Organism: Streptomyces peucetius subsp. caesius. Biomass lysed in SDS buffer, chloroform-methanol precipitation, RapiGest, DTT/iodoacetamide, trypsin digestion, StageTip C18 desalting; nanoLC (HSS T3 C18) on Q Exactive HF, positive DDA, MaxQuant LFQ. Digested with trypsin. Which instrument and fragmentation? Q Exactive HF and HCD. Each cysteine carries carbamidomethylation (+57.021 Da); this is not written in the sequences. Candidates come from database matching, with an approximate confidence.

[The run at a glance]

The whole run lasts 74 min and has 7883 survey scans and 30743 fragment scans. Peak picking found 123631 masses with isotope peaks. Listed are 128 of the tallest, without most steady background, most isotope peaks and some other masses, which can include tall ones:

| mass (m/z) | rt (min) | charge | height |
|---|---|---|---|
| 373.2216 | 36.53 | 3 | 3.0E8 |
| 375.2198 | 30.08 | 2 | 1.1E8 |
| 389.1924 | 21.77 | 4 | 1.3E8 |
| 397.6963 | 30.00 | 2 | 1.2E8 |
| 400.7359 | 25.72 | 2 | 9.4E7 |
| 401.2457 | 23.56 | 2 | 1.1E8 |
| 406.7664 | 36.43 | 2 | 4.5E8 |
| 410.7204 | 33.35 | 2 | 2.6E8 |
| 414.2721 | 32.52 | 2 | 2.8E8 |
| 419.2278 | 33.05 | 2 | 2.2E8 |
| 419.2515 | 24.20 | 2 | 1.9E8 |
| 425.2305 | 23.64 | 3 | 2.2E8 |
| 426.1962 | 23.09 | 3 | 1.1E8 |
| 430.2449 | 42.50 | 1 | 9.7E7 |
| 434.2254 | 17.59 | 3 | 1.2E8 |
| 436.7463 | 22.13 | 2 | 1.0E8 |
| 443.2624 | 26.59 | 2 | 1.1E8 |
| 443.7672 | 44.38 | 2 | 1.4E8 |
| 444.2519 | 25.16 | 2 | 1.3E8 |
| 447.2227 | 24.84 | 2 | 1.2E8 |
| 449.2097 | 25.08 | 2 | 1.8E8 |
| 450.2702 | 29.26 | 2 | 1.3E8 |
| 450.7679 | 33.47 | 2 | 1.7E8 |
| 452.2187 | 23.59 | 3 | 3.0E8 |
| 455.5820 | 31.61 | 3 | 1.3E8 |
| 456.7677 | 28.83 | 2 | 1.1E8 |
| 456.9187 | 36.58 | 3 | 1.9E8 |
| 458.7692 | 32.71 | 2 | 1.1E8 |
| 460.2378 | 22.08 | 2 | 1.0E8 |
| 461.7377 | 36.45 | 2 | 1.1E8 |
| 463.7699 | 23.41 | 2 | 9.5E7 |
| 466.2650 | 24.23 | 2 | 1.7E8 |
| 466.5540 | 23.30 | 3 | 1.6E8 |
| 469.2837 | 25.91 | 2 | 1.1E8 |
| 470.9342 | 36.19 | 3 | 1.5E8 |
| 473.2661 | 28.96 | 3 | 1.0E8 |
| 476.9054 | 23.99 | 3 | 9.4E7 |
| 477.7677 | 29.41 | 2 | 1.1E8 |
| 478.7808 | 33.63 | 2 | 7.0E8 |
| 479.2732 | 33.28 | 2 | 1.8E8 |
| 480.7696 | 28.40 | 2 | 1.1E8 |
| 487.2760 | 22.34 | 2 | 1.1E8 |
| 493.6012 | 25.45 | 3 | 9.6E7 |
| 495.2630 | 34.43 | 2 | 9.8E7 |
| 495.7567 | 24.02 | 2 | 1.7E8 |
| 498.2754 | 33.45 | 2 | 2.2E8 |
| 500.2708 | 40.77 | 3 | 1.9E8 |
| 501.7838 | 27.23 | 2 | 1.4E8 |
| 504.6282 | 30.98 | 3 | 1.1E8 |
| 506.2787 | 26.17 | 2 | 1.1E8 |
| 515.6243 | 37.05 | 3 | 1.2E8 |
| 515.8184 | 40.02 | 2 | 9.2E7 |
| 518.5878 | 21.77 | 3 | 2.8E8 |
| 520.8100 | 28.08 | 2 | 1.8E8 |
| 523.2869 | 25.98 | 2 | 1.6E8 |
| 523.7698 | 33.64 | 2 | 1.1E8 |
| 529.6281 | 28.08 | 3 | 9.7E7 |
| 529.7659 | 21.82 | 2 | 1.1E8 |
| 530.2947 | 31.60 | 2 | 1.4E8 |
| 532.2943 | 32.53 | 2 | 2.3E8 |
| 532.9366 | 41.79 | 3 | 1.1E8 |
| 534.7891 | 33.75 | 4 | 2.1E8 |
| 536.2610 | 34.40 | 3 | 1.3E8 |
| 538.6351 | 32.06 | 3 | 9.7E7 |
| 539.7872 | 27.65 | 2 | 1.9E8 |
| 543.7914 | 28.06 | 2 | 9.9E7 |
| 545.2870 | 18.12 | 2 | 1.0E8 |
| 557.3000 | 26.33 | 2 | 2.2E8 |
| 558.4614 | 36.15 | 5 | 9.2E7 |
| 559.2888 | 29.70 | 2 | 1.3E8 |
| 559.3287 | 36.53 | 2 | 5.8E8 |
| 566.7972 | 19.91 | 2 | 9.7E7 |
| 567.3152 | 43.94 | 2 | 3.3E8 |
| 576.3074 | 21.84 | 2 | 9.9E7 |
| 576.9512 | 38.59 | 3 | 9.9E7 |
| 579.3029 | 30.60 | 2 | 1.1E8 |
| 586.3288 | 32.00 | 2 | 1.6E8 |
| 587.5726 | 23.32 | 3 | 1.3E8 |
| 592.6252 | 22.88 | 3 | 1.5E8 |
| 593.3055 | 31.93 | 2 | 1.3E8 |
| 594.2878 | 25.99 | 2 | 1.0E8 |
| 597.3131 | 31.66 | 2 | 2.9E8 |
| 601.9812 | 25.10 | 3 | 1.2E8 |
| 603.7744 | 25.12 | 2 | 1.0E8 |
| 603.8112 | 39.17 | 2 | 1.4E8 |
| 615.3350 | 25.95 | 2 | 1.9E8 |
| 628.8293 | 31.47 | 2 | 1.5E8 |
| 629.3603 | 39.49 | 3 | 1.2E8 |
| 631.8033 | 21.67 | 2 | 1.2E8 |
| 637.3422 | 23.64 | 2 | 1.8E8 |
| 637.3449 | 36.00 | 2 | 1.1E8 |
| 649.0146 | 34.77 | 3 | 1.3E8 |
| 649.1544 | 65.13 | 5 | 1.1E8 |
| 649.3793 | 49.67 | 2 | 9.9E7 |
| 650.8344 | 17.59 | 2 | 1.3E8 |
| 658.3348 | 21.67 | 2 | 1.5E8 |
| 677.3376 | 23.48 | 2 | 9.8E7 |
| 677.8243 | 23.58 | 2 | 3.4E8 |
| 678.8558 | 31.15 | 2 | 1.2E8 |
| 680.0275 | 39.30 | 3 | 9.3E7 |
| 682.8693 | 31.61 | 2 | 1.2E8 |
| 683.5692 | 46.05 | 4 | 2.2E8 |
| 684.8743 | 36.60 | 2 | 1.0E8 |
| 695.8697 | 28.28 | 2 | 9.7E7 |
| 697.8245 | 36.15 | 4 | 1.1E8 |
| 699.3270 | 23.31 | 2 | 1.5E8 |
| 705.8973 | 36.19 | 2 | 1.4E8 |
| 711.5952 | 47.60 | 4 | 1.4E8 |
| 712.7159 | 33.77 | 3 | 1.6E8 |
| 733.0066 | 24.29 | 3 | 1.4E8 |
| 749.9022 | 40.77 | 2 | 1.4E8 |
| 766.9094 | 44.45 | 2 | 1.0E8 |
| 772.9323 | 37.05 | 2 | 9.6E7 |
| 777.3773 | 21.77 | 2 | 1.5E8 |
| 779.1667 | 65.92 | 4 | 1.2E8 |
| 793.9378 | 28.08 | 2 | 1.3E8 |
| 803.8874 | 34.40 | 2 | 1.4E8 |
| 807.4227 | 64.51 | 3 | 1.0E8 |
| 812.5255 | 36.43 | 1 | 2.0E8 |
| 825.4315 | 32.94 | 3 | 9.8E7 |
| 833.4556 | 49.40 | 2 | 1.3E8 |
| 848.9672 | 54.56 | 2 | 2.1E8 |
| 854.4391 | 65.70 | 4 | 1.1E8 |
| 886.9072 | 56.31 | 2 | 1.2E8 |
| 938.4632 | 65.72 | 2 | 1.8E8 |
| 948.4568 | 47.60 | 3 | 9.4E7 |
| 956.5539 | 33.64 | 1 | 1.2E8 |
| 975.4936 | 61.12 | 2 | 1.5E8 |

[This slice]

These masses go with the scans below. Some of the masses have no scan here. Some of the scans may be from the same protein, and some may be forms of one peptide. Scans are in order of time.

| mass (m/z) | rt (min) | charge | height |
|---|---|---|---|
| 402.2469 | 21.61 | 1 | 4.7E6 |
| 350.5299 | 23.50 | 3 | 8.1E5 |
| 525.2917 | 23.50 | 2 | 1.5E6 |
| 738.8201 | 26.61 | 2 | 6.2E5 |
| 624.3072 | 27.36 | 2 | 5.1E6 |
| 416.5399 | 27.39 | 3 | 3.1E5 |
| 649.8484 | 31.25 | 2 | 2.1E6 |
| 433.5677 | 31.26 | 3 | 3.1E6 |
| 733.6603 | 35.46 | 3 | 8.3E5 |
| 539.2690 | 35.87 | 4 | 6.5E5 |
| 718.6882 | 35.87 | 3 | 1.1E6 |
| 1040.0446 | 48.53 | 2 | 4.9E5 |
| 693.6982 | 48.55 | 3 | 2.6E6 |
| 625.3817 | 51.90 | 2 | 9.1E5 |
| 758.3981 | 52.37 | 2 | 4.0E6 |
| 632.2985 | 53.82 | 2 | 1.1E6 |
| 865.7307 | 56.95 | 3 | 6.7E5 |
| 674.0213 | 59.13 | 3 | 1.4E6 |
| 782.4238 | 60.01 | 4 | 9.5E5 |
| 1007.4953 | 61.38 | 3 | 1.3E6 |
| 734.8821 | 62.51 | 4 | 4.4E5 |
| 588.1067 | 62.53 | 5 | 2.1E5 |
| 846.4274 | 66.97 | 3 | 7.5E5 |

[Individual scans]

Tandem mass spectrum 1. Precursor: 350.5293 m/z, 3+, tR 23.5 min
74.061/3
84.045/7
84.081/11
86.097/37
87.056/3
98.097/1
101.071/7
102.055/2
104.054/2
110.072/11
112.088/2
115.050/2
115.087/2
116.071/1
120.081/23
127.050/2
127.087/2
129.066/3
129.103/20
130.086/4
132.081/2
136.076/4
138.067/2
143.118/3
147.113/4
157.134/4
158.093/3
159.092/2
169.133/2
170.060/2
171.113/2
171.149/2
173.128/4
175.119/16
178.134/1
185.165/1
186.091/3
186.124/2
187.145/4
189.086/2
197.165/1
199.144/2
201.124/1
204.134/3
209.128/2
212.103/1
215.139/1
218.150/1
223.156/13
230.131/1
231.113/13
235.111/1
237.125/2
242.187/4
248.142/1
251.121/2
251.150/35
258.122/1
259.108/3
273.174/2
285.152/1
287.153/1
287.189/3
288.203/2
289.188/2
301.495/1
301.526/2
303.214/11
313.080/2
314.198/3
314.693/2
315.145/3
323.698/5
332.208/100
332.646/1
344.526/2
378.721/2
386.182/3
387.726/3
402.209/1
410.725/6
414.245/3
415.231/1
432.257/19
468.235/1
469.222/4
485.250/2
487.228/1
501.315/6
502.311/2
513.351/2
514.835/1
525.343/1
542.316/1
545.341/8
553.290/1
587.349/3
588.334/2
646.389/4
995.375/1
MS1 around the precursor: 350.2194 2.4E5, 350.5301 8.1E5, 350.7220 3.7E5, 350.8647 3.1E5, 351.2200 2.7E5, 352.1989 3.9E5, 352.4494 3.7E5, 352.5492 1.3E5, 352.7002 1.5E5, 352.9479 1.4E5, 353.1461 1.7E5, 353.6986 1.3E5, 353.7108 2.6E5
Marked peaks: {"imm(T)": 74.061, "imm(E-H2O)": 84.045, "imm(K-NH3)": 84.081, "imm(L/I)": 86.097, "a_1": 101.071, "imm(E)": 102.055, "imm(R-NH3)": 112.088, "imm(F)": 120.081, "y_1-NH3": 158.093, "y_1": 175.119, "a_2": 248.142, "b_2-H2O": 258.122, "b_2-NH3": 259.108, "y_4++": 273.174, "y_2": 303.214, "y_5-H2O++": 314.693, "b_3-H2O": 315.145, "y_5++": 323.698, "precursor-H2O+++": 344.526, "y_7-H2O++": 378.721, "b_4-H2O": 386.182, "y_7++": 387.726, "y_3-H2O": 414.245, "y_3-NH3": 415.231, "y_3": 432.257, "b_5-H2O": 487.228, "y_4": 545.341, "y_5": 646.389}
Interpretation: QFGATIEKR
Confidence: 99%
From: UDP-N-acetylglucosamine 1-carboxyvinyltransferase (murA, A0ABY6I958)

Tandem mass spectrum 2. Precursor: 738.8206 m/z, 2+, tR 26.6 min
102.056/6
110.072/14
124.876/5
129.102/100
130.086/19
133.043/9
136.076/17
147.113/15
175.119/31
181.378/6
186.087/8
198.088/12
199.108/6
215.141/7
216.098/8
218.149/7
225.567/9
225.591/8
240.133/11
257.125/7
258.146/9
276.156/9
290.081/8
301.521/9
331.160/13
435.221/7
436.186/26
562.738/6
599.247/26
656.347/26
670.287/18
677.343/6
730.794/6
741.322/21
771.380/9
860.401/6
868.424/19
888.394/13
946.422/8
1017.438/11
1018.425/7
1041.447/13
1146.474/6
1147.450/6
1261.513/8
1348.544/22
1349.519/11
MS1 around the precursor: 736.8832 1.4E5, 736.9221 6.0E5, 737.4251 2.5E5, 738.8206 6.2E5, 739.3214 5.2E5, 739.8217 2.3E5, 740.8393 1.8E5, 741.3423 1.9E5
Marked peaks: {"imm(E)": 102.056, "y_1-H2O": 129.102, "y_1-NH3": 130.086, "imm(C(cam))": 133.043, "imm(Y)": 136.076, "y_1": 147.113, "b_2-NH3": 199.108, "y_2-H2O": 258.146, "y_2": 276.156, "b_3": 331.160, "y_3": 436.186, "y_4": 599.247, "y_5": 670.287, "y_6": 741.322, "y_7": 888.394, "y_8": 1017.438, "b_9": 1041.447, "y_9": 1146.474, "y_10": 1261.513, "y_11": 1348.544}
Interpretation: KSDEEFAAYCEK
Confidence: 99%

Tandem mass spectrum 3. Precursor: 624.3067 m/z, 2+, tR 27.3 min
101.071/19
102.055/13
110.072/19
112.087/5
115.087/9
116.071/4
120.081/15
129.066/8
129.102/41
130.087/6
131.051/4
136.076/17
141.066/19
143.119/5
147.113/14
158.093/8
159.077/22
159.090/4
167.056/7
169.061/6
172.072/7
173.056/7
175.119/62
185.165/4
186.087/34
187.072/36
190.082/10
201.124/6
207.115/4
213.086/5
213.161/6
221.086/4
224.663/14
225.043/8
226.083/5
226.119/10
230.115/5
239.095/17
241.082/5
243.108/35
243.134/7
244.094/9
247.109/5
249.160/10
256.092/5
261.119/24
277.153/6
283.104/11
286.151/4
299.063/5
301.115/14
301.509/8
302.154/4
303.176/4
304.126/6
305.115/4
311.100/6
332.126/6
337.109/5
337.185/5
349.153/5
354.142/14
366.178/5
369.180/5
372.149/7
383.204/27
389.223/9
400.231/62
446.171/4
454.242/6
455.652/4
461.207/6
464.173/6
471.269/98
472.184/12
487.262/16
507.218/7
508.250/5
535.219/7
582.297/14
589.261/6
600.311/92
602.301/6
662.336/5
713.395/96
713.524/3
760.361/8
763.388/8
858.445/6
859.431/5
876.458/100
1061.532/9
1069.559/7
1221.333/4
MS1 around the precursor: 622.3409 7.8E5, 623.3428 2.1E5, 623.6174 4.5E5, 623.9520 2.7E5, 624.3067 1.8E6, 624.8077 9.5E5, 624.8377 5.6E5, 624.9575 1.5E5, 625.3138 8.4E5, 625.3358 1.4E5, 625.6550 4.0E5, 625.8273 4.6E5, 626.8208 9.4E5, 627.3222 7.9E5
Marked peaks: {"imm(Q)": 101.071, "imm(E)": 102.055, "imm(R-NH3)": 112.087, "imm(Y)": 136.076, "y_1-NH3": 158.093, "a_2": 159.077, "b_2-H2O": 169.061, "internal DG": 173.056, "y_1": 175.119, "internal GQ": 186.087, "b_2": 187.072, "b_3-H2O": 226.083, "internal PQ": 226.119, "internal LE": 243.134, "b_3": 244.094, "internal YL-CO": 249.160, "internal YL": 277.153, "y_2-NH3": 286.151, "internal DGQ": 301.115, "y_2": 303.176, "internal GQY": 349.153, "b_4-H2O": 354.142, "b_4": 372.149, "y_3-NH3": 383.204, "y_3": 400.231, "y_4-NH3": 454.242, "y_4": 471.269, "a_5": 507.218, "b_5": 535.219, "y_5-H2O": 582.297, "y_5": 600.311, "y_6": 713.395, "y_7-H2O": 858.445, "y_7-NH3": 859.431, "y_7": 876.458, "y_9": 1061.532}
Interpretation: ADGQYLEAPQR
Confidence: 99%
From: UDP-N-acetylglucosamine 1-carboxyvinyltransferase (murA, A0ABY6I958)

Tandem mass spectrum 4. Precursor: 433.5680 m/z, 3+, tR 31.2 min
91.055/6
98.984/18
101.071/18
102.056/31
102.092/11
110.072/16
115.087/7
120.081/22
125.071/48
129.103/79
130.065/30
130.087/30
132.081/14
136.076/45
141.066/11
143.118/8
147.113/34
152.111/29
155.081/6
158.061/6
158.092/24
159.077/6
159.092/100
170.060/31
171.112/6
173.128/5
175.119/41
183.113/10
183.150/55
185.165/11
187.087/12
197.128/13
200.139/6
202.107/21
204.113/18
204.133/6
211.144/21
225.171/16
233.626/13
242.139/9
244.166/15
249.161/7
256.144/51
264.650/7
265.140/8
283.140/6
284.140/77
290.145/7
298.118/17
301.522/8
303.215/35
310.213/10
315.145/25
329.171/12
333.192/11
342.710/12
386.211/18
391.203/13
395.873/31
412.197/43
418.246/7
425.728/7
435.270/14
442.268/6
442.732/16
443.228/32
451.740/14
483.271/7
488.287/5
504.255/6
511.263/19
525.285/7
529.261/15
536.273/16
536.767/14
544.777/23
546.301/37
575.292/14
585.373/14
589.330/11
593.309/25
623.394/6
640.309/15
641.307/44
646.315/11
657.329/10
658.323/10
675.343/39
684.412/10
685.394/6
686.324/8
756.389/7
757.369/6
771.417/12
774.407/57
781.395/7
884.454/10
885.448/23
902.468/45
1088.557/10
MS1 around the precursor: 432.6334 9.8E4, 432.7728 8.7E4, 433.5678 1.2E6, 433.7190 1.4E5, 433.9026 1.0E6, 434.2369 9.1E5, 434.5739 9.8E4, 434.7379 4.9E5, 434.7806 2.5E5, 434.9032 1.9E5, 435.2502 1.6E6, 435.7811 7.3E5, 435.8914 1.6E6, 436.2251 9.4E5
Marked peaks: {"imm(Q)": 101.071, "imm(E)": 102.056, "y_1-H2O": 129.103, "y_1-NH3": 130.087, "y_1": 147.113, "y_2++": 152.111, "imm(W)": 159.092, "a_2": 183.150, "b_2": 211.144, "y_4-H2O++": 264.650, "y_4-NH3++": 265.140, "y_2": 303.215, "y_5-H2O++": 329.171, "y_9+++": 395.873, "internal PWQ": 412.197, "y_3": 418.246, "y_7-H2O++": 442.732, "y_7-NH3++": 443.228, "y_7++": 451.740, "b_4": 525.285, "y_8-NH3++": 536.273, "y_8++": 544.777, "y_4": 546.301, "y_9++": 593.309, "internal PWQVE": 640.309, "y_5-H2O": 657.329, "y_5-NH3": 658.323, "y_5": 675.343, "y_6-H2O": 756.389, "y_6-NH3": 757.369, "y_6": 774.407, "y_7-H2O": 884.454, "y_7-NH3": 885.448, "y_7": 902.468, "y_8": 1088.557}
Interpretation: IPWQVEQDRK
Confidence: 99%

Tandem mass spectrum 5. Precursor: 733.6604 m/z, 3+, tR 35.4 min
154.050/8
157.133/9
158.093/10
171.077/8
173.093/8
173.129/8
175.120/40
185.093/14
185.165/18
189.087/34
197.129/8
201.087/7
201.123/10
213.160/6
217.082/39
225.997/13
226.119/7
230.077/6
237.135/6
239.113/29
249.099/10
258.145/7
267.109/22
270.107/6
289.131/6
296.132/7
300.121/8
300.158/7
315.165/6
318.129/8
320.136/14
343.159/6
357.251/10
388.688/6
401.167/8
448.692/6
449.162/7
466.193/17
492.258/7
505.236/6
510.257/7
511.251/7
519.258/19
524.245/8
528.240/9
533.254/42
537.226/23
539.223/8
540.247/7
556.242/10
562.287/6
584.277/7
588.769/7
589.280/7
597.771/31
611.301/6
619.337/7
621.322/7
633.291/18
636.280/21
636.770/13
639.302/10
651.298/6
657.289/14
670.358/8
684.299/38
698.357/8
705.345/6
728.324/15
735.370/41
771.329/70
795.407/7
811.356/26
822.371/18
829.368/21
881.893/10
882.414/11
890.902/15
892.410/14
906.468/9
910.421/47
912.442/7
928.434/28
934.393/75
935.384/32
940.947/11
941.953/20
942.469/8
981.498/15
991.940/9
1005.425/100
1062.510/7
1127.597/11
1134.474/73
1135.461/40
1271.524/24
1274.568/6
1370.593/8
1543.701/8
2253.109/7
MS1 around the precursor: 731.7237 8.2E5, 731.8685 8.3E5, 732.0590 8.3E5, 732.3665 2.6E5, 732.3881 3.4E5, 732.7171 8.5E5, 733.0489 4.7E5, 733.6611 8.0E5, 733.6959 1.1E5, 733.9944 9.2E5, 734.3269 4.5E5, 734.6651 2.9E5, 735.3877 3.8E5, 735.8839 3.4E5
Marked peaks: {"y_1-NH3": 158.093, "internal TA": 173.093, "internal TV-CO": 173.129, "y_1": 175.120, "a_2": 189.087, "internal EA": 201.087, "internal TV": 201.123, "b_2": 217.082, "internal VH": 237.135, "internal TH": 239.113, "internal HE-H2O": 249.099, "internal HE": 267.109, "y_2-NH3": 289.131, "b_3-H2O": 300.121, "b_3": 318.129, "b_6-H2O++": 320.136, "b_4-H2O": 401.167, "y_3-NH3": 449.162, "y_3": 466.193, "b_10-H2O++": 524.245, "a_5": 528.240, "b_10++": 533.254, "y_4": 537.226, "b_5": 556.242, "b_11-H2O++": 588.769, "b_11++": 597.771, "b_12++": 633.291, "y_10++": 636.280, "b_6": 657.289, "y_5": 684.299, "b_7": 728.324, "y_6": 771.329, "b_8-H2O": 811.356, "y_14++": 822.371, "b_8": 829.368, "y_15-H2O++": 881.893, "y_15++": 890.902, "b_9-H2O": 910.421, "b_9": 928.434, "y_7": 934.393, "y_17++": 991.940, "y_8": 1005.425, "y_9": 1134.474, "y_10": 1271.524, "y_11": 1370.593}
Interpretation: SETTHTATVHEAYSFACMR
Confidence: 99%

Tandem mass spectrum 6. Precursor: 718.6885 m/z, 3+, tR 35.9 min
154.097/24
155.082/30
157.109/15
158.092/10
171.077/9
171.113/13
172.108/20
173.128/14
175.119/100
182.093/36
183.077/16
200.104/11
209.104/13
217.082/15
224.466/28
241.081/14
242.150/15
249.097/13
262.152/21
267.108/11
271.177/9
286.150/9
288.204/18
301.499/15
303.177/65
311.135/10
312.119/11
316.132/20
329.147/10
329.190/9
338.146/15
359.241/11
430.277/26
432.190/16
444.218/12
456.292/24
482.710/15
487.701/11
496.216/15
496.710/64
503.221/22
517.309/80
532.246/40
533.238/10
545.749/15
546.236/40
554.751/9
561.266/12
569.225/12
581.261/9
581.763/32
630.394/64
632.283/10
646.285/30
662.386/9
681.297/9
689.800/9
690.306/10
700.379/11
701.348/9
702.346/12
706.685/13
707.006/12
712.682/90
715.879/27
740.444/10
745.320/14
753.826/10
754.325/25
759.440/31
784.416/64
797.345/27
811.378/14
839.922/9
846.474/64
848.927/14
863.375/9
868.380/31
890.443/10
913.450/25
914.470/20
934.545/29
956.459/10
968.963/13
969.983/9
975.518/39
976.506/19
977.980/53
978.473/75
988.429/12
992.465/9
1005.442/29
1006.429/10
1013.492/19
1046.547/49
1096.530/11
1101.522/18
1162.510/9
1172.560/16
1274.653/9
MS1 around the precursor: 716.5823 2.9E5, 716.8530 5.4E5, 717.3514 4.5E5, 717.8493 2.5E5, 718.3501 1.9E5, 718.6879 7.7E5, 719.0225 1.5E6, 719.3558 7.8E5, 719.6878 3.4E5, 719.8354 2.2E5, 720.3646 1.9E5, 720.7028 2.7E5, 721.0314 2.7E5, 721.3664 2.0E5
Marked peaks: {"y_1-H2O": 157.109, "y_1-NH3": 158.092, "internal VA": 171.113, "a_2": 172.108, "y_1": 175.119, "b_2-H2O": 182.093, "b_2-NH3": 183.077, "b_2": 200.104, "internal ES": 217.082, "internal EH-H2O": 249.097, "internal EH": 267.108, "y_2-NH3": 271.177, "internal RE": 286.150, "y_2": 288.204, "b_3-H2O": 311.135, "b_3-NH3": 312.119, "b_3": 329.147, "y_3": 359.241, "y_4": 430.277, "b_7-NH3++": 432.190, "b_8-H2O++": 496.216, "b_8-NH3++": 496.710, "y_5": 517.309, "b_9-H2O++": 545.749, "b_9-NH3++": 546.236, "b_9++": 554.751, "b_5-H2O": 569.225, "b_10-H2O++": 581.261, "b_10-NH3++": 581.763, "y_6": 630.394, "b_11-NH3++": 646.285, "b_12-NH3++": 689.800, "b_12-NH3++ M+1": 690.306, "precursor-H2O+++": 712.682, "y_13++": 715.879, "b_13-H2O++": 753.826, "b_13-NH3++": 754.325, "y_7": 759.440, "y_14++": 784.416, "y_15-H2O++": 839.922, "y_8": 846.474, "y_15++": 848.927, "b_7-NH3": 863.375, "y_16++": 913.450, "y_17-H2O++": 968.963, "y_9": 975.518, "y_17++": 977.980, "y_17++ M+1": 978.473, "y_18++": 1013.492, "y_10": 1046.547, "b_10-NH3": 1162.510, "y_12": 1274.653}
Interpretation: QAEEEHREVAESELSAALR
Confidence: 99%
From: LemA family protein (OGH68_06265, A0ABY6IKI2)

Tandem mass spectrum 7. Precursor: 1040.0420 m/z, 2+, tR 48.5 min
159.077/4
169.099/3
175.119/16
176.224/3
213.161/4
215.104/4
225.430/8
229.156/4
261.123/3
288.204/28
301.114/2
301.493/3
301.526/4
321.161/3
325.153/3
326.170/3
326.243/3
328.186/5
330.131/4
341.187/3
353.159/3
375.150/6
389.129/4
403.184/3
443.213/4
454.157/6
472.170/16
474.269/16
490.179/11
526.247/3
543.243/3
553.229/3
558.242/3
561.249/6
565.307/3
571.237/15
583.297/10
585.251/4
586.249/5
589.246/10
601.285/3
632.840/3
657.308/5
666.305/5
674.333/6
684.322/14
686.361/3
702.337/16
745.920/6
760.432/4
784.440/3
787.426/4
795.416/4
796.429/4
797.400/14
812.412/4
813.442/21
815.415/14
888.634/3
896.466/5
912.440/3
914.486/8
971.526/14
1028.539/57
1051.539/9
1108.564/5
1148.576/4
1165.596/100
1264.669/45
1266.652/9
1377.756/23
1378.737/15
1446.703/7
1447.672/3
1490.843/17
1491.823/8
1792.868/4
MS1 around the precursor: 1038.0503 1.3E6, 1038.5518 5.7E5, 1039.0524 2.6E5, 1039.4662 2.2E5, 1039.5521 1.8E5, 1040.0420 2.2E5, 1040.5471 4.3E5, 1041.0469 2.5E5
Marked peaks: {"b_2": 159.077, "y_1": 175.119, "internal VL": 213.161, "internal DV": 215.104, "y_2": 288.204, "internal VLL": 326.243, "internal DVL": 328.186, "internal DDV": 330.131, "internal HGGT": 353.159, "b_4": 375.150, "internal GTDD": 389.129, "internal DDVL": 443.213, "b_5-H2O": 472.170, "y_4": 474.269, "b_5": 490.179, "a_6": 561.249, "b_6-H2O": 571.237, "b_12++": 583.297, "b_6": 589.246, "y_12++": 632.840, "a_7": 674.333, "b_7-H2O": 684.322, "b_7": 702.337, "y_14++": 745.920, "a_8": 787.426, "y_7-NH3": 796.429, "b_8-H2O": 797.400, "y_7": 813.442, "b_8": 815.415, "b_9-H2O": 896.466, "b_9": 914.486, "y_9": 971.526, "y_10": 1028.539, "b_10": 1051.539, "b_11": 1108.564, "y_11-NH3": 1148.576, "b_12": 1165.596, "y_12": 1264.669, "b_13": 1266.652, "y_13": 1377.756, "y_14": 1490.843}
Interpretation: TGTDDVLLVHGGTPLEGEIR
Confidence: 99%
From: UDP-N-acetylglucosamine 1-carboxyvinyltransferase (murA, A0ABY6I958)

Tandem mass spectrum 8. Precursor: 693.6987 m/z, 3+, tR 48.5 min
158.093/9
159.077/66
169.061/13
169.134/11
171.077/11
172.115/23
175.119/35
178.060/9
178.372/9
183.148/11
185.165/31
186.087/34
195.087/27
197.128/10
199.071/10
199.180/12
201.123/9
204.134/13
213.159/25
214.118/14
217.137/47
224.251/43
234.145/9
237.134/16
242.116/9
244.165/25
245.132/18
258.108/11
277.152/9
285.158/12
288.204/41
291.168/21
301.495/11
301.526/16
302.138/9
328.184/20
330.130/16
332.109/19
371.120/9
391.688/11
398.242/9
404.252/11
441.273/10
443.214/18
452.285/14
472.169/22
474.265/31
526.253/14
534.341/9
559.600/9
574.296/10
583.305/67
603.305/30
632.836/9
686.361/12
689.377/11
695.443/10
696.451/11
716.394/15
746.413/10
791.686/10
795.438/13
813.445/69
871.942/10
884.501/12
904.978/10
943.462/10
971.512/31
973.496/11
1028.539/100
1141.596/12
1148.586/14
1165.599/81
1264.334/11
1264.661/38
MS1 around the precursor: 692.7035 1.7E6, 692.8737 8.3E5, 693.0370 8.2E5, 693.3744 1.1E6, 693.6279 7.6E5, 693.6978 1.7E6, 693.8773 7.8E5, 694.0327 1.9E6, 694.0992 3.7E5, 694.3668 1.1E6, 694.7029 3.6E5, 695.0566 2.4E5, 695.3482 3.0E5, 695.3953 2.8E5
Same neutral mass as scan 7, in a different charge state and at about the same time. Recurring here: that scan's y_1, y_2, y_4, y_7, y_9, y_10, y_12 and y_12++.
Marked peaks: {"y_1-NH3": 158.093, "b_2": 159.077, "y_1": 175.119, "internal VL-CO": 185.165, "internal HG": 195.087, "internal VL": 213.159, "internal VH": 237.134, "b_3-H2O": 242.116, "y_2": 288.204, "internal DVL": 328.184, "internal DDV": 330.130, "internal TDD": 332.109, "internal DVLL": 441.273, "internal DDVL": 443.214, "b_5-H2O": 472.169, "y_4": 474.265, "internal PLEGE": 526.253, "b_12-H2O++": 574.296, "b_12++": 583.305, "y_5": 603.305, "y_12++": 632.836, "y_13++": 689.377, "y_6": 716.394, "y_15++": 795.438, "y_7": 813.445, "y_9": 971.512, "y_10": 1028.539, "y_11-NH3": 1148.586, "b_12": 1165.599, "y_12": 1264.661}
Interpretation: TGTDDVLLVHGGTPLEGEIR
Confidence: 99%
From: UDP-N-acetylglucosamine 1-carboxyvinyltransferase (murA, A0ABY6I958)

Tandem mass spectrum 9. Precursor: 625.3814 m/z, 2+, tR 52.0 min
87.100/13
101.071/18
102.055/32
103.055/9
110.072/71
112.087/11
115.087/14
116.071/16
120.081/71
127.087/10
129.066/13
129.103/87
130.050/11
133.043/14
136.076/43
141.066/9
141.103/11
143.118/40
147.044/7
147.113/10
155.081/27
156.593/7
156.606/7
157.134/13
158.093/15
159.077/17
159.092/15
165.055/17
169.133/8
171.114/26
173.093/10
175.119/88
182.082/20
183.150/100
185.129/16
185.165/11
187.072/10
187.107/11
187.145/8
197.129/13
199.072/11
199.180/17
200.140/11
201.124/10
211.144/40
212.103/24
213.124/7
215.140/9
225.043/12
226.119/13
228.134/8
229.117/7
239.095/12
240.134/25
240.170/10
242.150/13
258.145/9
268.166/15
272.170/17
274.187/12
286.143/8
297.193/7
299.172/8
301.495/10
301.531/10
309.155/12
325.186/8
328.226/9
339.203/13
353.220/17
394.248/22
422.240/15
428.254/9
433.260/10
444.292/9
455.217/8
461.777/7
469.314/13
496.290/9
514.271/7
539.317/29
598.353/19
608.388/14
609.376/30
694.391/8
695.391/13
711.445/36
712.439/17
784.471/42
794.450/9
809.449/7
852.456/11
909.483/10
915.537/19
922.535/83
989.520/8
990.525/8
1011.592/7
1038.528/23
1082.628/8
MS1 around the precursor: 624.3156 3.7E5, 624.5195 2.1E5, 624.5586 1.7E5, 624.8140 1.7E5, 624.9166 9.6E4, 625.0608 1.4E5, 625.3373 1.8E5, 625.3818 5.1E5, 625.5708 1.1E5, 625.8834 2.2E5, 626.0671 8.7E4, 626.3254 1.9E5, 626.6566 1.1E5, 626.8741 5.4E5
Marked peaks: {"imm(E)": 102.055, "a_2": 143.118, "b_2": 171.114, "b_3": 242.150, "y_3": 328.226, "b_4-NH3": 353.220, "b_9++": 433.260, "b_10++": 461.777, "b_5": 469.314, "y_10-NH3++": 496.290, "y_6": 539.317, "b_6": 598.353, "b_7": 711.445, "b_10": 922.535}
Interpretation: LGAKVELPGGPIV
Confidence: 99%
From: UDP-N-acetylglucosamine 1-carboxyvinyltransferase (murA, A0ABY6I958)

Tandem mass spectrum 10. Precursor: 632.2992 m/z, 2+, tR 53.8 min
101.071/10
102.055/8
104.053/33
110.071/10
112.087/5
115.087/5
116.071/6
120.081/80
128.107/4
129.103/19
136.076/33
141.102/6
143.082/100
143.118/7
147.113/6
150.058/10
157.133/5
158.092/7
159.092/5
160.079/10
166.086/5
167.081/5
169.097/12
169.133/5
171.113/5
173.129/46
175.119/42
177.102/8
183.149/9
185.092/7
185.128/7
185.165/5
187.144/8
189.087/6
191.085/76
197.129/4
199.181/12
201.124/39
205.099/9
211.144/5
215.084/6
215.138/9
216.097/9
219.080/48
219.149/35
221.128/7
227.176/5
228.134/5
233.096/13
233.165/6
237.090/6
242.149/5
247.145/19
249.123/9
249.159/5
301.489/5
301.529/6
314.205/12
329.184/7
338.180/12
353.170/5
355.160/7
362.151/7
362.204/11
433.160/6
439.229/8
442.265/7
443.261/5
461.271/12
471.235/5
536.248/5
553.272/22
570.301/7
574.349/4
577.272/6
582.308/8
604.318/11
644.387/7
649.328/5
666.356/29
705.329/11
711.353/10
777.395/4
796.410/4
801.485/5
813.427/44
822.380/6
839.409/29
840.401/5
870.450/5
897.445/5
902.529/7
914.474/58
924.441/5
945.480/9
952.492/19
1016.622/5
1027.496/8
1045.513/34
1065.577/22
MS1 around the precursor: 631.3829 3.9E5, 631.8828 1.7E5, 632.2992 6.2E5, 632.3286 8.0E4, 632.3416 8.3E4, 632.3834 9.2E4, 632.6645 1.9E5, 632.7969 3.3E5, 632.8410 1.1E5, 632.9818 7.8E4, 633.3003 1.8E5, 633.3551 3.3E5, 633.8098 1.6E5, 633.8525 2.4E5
Marked peaks: {"imm(M)": 104.053, "imm(R-NH3)": 112.087, "imm(F)": 120.081, "imm(Y)": 136.076, "y_1-NH3": 158.092, "y_1": 175.119, "a_2": 191.085, "internal MT-CO": 205.099, "internal MT-H2O": 215.084, "internal NT": 216.097, "b_2": 219.080, "internal TF-CO": 221.128, "internal LN": 228.134, "internal MT": 233.096, "internal TF": 249.123, "internal LNT": 329.184, "y_2": 338.180, "b_4-H2O": 433.160, "y_3": 439.229, "y_4-NH3": 536.248, "y_4": 553.272, "y_5-NH3": 649.328, "y_5": 666.356, "y_6": 813.427, "y_7-NH3": 897.445, "y_7": 914.474, "y_8-H2O": 1027.496, "y_8": 1045.513}
Interpretation: SMMTFLNTYR
Confidence: 99%
From: UDP-N-acetylglucosamine 1-carboxyvinyltransferase (murA, A0ABY6I958)
Apparently also in the isolation window: FVITNIIVSQK, charge 2, m/z 631.38; its peaks: y_1 147.113, b_2 247.145, y_3 362.204, y_4 461.271, b_7 801.485, y_8 902.529

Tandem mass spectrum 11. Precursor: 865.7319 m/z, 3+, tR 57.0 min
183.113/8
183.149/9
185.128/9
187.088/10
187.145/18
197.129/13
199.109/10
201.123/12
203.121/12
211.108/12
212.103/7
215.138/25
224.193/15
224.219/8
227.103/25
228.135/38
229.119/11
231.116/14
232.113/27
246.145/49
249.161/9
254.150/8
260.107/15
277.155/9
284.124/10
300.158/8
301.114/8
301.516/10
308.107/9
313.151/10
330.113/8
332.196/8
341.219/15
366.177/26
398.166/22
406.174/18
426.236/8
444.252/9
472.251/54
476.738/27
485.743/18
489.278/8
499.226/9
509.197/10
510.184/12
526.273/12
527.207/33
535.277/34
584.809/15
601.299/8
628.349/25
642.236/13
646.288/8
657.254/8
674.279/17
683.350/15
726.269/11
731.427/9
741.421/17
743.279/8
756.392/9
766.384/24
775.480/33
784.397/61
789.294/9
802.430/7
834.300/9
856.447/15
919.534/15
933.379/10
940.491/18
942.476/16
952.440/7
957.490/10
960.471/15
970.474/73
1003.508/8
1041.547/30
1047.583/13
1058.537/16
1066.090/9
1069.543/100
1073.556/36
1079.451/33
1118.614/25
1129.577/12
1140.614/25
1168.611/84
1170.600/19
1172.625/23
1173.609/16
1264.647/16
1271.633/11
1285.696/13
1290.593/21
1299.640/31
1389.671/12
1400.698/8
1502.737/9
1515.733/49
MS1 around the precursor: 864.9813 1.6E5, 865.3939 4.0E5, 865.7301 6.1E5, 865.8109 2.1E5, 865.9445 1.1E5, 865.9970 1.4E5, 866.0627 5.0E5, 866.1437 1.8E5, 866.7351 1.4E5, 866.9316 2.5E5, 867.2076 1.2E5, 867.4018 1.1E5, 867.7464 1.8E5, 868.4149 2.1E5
Marked peaks: {"internal PGG": 212.103, "y_2-H2O": 228.135, "y_2-NH3": 229.119, "y_2": 246.145, "internal EPG": 284.124, "internal EGN": 301.114, "internal PGGT": 313.151, "internal PEGN": 398.166, "y_3": 406.174, "b_4": 472.251, "b_9-H2O++": 476.738, "b_9++": 485.743, "b_10-H2O++": 526.273, "internal PEGNE": 527.207, "b_10++": 535.277, "b_11++": 584.809, "internal PEGNEF": 674.279, "b_7": 683.350, "b_8-H2O": 766.384, "b_8": 784.397, "a_9": 942.476, "b_9": 970.474, "a_10": 1041.547, "b_10": 1069.543, "y_9": 1079.451, "a_11": 1140.614, "b_11": 1168.611, "b_12": 1299.640, "b_13": 1400.698, "b_14": 1515.733}
Interpretation: RVSEPGGTWVVMTDPEGNEFCVQ as its M+1 isotope
Confidence: 99%

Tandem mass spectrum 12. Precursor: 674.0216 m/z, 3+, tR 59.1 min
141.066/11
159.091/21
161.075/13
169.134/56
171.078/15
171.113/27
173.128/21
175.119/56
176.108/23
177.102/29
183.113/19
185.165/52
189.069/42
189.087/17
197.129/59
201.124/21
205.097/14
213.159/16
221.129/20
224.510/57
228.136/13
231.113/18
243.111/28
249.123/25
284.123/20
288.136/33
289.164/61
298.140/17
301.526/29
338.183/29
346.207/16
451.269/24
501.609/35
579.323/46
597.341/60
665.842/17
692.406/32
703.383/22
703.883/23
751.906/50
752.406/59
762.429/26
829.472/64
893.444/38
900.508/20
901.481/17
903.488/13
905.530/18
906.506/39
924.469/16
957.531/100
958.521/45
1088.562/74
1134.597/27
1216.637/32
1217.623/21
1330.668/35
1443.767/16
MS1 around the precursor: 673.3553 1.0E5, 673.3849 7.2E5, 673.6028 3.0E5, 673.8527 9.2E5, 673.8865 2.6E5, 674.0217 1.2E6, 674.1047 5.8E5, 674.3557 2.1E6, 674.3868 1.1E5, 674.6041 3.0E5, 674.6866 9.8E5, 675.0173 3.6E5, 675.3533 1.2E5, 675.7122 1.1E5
Marked peaks: {"b_2": 171.113, "y_1": 175.119, "y_2": 338.183, "y_3": 451.269, "y_4": 579.323, "y_11++": 665.842, "y_5": 692.406, "y_6": 829.472, "y_7": 900.508, "y_8": 957.531, "y_9": 1088.562, "y_10": 1216.637, "y_11": 1330.668, "y_12": 1443.767}
Interpretation: LGFTSALNQMGAHIQLYR
Confidence: 99%
From: UDP-N-acetylglucosamine 1-carboxyvinyltransferase (murA, A0ABY6I958)

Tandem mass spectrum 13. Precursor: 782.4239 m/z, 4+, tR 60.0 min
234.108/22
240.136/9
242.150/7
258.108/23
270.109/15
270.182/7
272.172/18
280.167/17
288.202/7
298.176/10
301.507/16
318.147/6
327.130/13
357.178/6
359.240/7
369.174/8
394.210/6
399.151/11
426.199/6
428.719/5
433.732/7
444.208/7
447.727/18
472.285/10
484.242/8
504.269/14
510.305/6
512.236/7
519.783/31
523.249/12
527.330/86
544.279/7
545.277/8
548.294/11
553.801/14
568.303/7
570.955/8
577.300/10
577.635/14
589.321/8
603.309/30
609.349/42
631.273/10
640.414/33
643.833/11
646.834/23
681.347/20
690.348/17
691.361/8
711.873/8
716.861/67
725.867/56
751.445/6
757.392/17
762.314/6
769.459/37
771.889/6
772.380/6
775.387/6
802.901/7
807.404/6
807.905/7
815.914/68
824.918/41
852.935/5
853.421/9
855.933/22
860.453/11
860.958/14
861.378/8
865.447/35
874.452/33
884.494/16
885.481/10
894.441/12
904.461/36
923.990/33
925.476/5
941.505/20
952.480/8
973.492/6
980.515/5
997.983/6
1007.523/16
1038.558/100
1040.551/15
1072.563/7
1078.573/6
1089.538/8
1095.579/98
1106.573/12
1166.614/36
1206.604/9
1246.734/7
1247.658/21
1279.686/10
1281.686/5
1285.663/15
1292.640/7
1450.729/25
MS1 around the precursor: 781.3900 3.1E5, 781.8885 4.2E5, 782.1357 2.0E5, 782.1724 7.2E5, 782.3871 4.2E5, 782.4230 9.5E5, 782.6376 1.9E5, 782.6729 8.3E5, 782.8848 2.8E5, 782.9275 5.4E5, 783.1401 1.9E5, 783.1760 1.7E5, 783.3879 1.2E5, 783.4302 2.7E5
Marked peaks: {"internal PAA": 240.136, "internal LAG": 242.150, "b_3-H2O": 270.109, "internal PTV-H2O": 280.167, "y_2": 288.202, "internal PTV": 298.176, "internal GPGD": 327.130, "internal SAPT": 357.178, "y_3": 359.240, "internal PGDE": 399.151, "b_8++": 447.727, "b_14+++": 484.242, "b_9++": 504.269, "y_5-NH3": 510.305, "internal PGDEL": 512.236, "y_10++": 519.783, "y_5": 527.330, "y_11++": 548.294, "b_10++": 553.801, "b_11++": 589.321, "y_6": 640.414, "b_12++": 646.834, "b_13-H2O++": 681.347, "b_13++": 690.348, "b_14-H2O++": 716.861, "b_14++": 725.867, "y_7-H2O": 751.445, "b_7": 757.392, "y_7": 769.459, "b_16-H2O++": 815.914, "b_16++": 824.918, "b_17-H2O++": 865.447, "b_17++": 874.452, "y_8": 884.494, "b_8": 894.441, "b_18++": 923.990, "y_9": 941.505, "b_9": 1007.523, "y_10": 1038.558, "y_11": 1095.579, "y_12": 1166.614, "b_14": 1450.729}
Interpretation: TGERELAHIVADSAPTVVLAGPGDELPAALR as its M+1 isotope
Confidence: 99%

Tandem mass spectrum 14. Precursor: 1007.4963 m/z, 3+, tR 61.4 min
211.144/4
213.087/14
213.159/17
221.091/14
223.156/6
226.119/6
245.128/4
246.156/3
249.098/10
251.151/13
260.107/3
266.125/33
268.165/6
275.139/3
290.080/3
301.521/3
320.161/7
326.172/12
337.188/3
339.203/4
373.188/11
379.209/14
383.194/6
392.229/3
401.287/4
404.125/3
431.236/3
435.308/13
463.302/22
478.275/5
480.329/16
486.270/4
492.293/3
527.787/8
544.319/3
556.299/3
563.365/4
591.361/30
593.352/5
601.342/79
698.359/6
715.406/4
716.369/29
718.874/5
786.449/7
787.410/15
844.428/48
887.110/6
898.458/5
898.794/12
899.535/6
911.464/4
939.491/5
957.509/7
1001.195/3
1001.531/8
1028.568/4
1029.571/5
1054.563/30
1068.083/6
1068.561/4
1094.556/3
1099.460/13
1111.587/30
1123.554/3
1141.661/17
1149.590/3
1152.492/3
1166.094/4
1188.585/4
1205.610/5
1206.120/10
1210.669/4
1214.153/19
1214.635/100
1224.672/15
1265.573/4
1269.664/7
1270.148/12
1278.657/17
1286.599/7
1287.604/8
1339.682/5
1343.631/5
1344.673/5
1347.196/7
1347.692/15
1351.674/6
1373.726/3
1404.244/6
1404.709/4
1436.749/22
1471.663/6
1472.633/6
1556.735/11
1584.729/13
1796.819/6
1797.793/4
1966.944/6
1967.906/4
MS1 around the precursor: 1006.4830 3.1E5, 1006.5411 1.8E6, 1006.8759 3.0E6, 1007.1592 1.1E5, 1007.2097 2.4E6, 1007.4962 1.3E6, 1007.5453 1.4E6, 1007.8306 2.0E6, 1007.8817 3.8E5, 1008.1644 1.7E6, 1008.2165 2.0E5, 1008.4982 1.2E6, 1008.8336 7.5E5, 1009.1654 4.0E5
Marked peaks: {"b_2": 221.091, "y_2": 246.156, "internal LGP": 268.165, "b_3": 320.161, "internal LPD": 326.172, "internal QLP": 339.203, "internal PFQ": 373.188, "internal PDLG": 383.194, "internal CEN": 404.125, "y_4": 431.236, "internal PFQL": 486.270, "y_11++": 527.787, "y_5": 544.319, "y_12++": 556.299, "y_6": 601.342, "y_7": 716.369, "y_15++": 718.874, "y_8": 787.410, "y_9": 844.428, "y_10": 957.509, "y_11": 1054.563, "y_21++": 1068.083, "y_12-NH3": 1094.556, "b_9": 1099.460, "y_12": 1111.587, "y_22++": 1149.590, "y_13": 1224.672, "b_24-H2O++": 1286.599, "y_14": 1339.682, "y_15": 1436.749, "b_12": 1471.663, "a_13": 1556.735, "b_13": 1584.729, "b_15": 1796.819, "b_17": 1966.944}
Interpretation: GYVCENYGRPFQLPDLGPIGAN(+0.98)GLANAR
Confidence: 99%

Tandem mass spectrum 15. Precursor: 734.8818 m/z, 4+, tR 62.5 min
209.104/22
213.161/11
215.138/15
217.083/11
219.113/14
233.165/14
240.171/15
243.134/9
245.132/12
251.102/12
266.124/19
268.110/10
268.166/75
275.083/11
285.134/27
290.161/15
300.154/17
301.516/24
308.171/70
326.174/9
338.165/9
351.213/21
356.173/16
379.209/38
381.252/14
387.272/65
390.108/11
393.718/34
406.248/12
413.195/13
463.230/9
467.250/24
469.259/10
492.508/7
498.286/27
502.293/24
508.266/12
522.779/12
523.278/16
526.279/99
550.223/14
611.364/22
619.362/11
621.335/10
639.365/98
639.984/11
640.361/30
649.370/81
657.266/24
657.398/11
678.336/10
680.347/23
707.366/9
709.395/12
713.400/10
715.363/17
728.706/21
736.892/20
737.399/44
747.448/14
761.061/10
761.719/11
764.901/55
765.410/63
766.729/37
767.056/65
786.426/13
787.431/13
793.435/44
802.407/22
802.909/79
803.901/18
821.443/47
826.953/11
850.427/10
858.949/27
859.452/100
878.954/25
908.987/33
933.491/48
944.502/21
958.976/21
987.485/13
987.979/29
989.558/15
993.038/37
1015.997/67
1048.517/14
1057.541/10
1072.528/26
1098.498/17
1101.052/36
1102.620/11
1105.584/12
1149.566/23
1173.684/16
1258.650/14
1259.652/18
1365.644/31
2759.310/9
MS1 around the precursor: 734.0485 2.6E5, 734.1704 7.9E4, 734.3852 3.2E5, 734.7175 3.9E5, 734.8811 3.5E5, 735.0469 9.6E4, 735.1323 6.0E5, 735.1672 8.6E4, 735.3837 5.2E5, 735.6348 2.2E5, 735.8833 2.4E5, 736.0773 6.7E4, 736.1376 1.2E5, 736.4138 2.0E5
Marked peaks: {"internal HA": 209.104, "internal VL": 213.161, "internal AF": 219.113, "internal GHA": 266.124, "internal IPG": 268.166, "internal GGC": 275.083, "internal FH": 285.134, "b_3-H2O": 290.161, "b_3": 308.171, "internal PID": 326.174, "a_4": 351.213, "internal HAF": 356.173, "b_4": 379.209, "internal IPGL": 381.252, "y_3": 387.272, "internal GGCD": 390.108, "y_6++": 393.718, "internal GHAF": 413.195, "y_7++": 467.250, "internal HAFI": 469.259, "y_4": 502.293, "b_5-H2O": 508.266, "b_5": 526.279, "a_6": 611.364, "b_6": 639.365, "y_5": 649.370, "y_19+++": 715.363, "y_13++": 764.901, "y_21+++": 766.729, "y_21+++ M+1": 767.056, "y_6": 786.426, "y_6 M+1": 787.431, "b_8": 793.435, "y_14++": 821.443, "y_15++": 878.954, "y_7": 933.491, "y_16++": 958.976, "y_17++": 987.485, "y_17++ M+1": 987.979, "y_18++": 1015.997, "y_8": 1048.517, "y_19++": 1072.528, "y_20++": 1101.052, "y_21++": 1149.566, "y_10": 1258.650, "y_10 M+1": 1259.652}
Interpretation: LGHAFIPGLGGCDIGGRPIDFHFDVLR
Confidence: 99%
From: UDP-N-acetylglucosamine 1-carboxyvinyltransferase (murA, A0ABY6I958)

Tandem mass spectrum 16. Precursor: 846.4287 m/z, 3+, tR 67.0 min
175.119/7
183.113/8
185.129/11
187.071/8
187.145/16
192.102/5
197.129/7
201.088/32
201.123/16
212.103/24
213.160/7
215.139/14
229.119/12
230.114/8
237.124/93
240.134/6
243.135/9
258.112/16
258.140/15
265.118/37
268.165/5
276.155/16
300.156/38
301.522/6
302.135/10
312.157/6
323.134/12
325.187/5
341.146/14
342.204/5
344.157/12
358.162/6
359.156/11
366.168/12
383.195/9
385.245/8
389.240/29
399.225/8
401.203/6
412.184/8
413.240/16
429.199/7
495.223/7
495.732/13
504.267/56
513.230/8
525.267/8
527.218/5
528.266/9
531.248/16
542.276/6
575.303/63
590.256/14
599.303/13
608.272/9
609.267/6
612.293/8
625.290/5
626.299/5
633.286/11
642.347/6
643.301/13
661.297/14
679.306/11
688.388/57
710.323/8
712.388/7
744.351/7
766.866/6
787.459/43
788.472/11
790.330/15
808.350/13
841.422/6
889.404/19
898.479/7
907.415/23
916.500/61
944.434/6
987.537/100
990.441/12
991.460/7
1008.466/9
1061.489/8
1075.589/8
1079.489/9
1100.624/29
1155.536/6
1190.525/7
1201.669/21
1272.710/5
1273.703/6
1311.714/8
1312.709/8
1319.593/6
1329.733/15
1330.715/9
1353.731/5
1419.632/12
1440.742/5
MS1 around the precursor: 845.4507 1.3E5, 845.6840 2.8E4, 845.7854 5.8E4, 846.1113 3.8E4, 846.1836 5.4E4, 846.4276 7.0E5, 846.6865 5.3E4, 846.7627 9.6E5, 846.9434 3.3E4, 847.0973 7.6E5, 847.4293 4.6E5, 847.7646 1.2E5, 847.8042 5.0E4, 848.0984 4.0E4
Marked peaks: {"internal VT-H2O": 183.113, "internal LA": 185.129, "internal EG": 187.071, "internal TL-CO": 187.145, "internal TL-H2O": 197.129, "internal AE": 201.088, "internal VT": 201.123, "internal GAT-H2O": 212.103, "internal VI": 213.160, "internal TL": 215.139, "internal EV": 229.119, "internal GAT": 230.114, "a_2": 237.124, "internal LE": 243.135, "b_2": 265.118, "y_2": 276.155, "internal AEV": 300.156, "internal TAE": 302.135, "internal EVI": 342.204, "internal TGGQ": 344.157, "internal DLE": 358.162, "internal TAEG": 359.156, "b_3": 366.168, "y_3": 389.240, "internal VIAD": 399.225, "internal AEVT": 401.203, "internal LAEV": 413.240, "internal ADLE": 429.199, "y_4": 504.267, "y_5": 575.303, "b_6-H2O": 590.256, "b_6": 608.272, "b_7-H2O": 661.297, "b_7": 679.306, "y_6": 688.388, "y_7": 787.459, "b_8-H2O": 790.330, "b_8": 808.350, "b_9-H2O": 889.404, "b_9": 907.415, "y_8": 916.500, "y_9": 987.537, "b_10": 1008.466, "b_11-H2O": 1061.489, "y_10": 1100.624, "b_12-H2O": 1190.525, "y_11": 1201.669, "y_12": 1272.710, "y_12 M+1": 1273.703, "y_13-H2O": 1311.714, "y_13-NH3": 1312.709, "y_13": 1329.733, "b_15-H2O": 1419.632}
Interpretation: TYTGGQAEVTAEGATLAEVIADLEK
Confidence: 99%

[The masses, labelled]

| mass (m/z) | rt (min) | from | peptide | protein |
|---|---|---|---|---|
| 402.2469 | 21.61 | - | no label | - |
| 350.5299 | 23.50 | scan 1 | QFGATIEKR | murA |
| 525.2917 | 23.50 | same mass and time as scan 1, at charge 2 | QFGATIEKR | murA |
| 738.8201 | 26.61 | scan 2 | KSDEEFAAYCEK | - |
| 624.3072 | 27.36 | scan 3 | ADGQYLEAPQR | murA |
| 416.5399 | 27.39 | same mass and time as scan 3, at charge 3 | ADGQYLEAPQR | murA |
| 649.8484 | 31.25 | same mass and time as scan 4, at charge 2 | IPWQVEQDRK | - |
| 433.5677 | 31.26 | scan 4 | IPWQVEQDRK | - |
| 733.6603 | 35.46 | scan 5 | SETTHTATVHEAYSFACMR | - |
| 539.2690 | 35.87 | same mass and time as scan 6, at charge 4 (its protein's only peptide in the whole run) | QAEEEHREVAESELSAALR | LemA family protein (A0ABY6IKI2) (rests on one peptide) |
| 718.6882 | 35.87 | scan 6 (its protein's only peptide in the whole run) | QAEEEHREVAESELSAALR | LemA family protein (A0ABY6IKI2) (rests on one peptide) |
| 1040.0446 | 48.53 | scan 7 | TGTDDVLLVHGGTPLEGEIR | murA |
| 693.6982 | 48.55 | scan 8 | TGTDDVLLVHGGTPLEGEIR | murA |
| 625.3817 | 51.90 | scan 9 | LGAKVELPGGPIV | murA |
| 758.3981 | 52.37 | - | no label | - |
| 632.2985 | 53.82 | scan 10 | SMMTFLNTYR | murA |
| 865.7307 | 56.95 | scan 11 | RVSEPGGTWVVMTDPEGNEFCVQ as its M+1 isotope | - |
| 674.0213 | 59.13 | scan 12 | LGFTSALNQMGAHIQLYR | murA |
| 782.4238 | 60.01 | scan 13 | TGERELAHIVADSAPTVVLAGPGDELPAALR as its M+1 isotope | - |
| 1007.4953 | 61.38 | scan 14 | GYVCENYGRPFQLPDLGPIGAN(+0.98)GLANAR | - |
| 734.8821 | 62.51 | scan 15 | LGHAFIPGLGGCDIGGRPIDFHFDVLR | murA |
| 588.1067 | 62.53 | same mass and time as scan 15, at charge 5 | LGHAFIPGLGGCDIGGRPIDFHFDVLR | murA |
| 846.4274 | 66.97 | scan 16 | TYTGGQAEVTAEGATLAEVIADLEK | - |

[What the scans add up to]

- Scans 1, 3, 7, 8, 9, 10, 12 and 15: 7 peptides of UDP-N-acetylglucosamine 1-carboxyvinyltransferase (murA, A0ABY6I958). These scans cover residues 2-21, 113-159, 267-276, 341-358 and 434-446 of its 446 residues.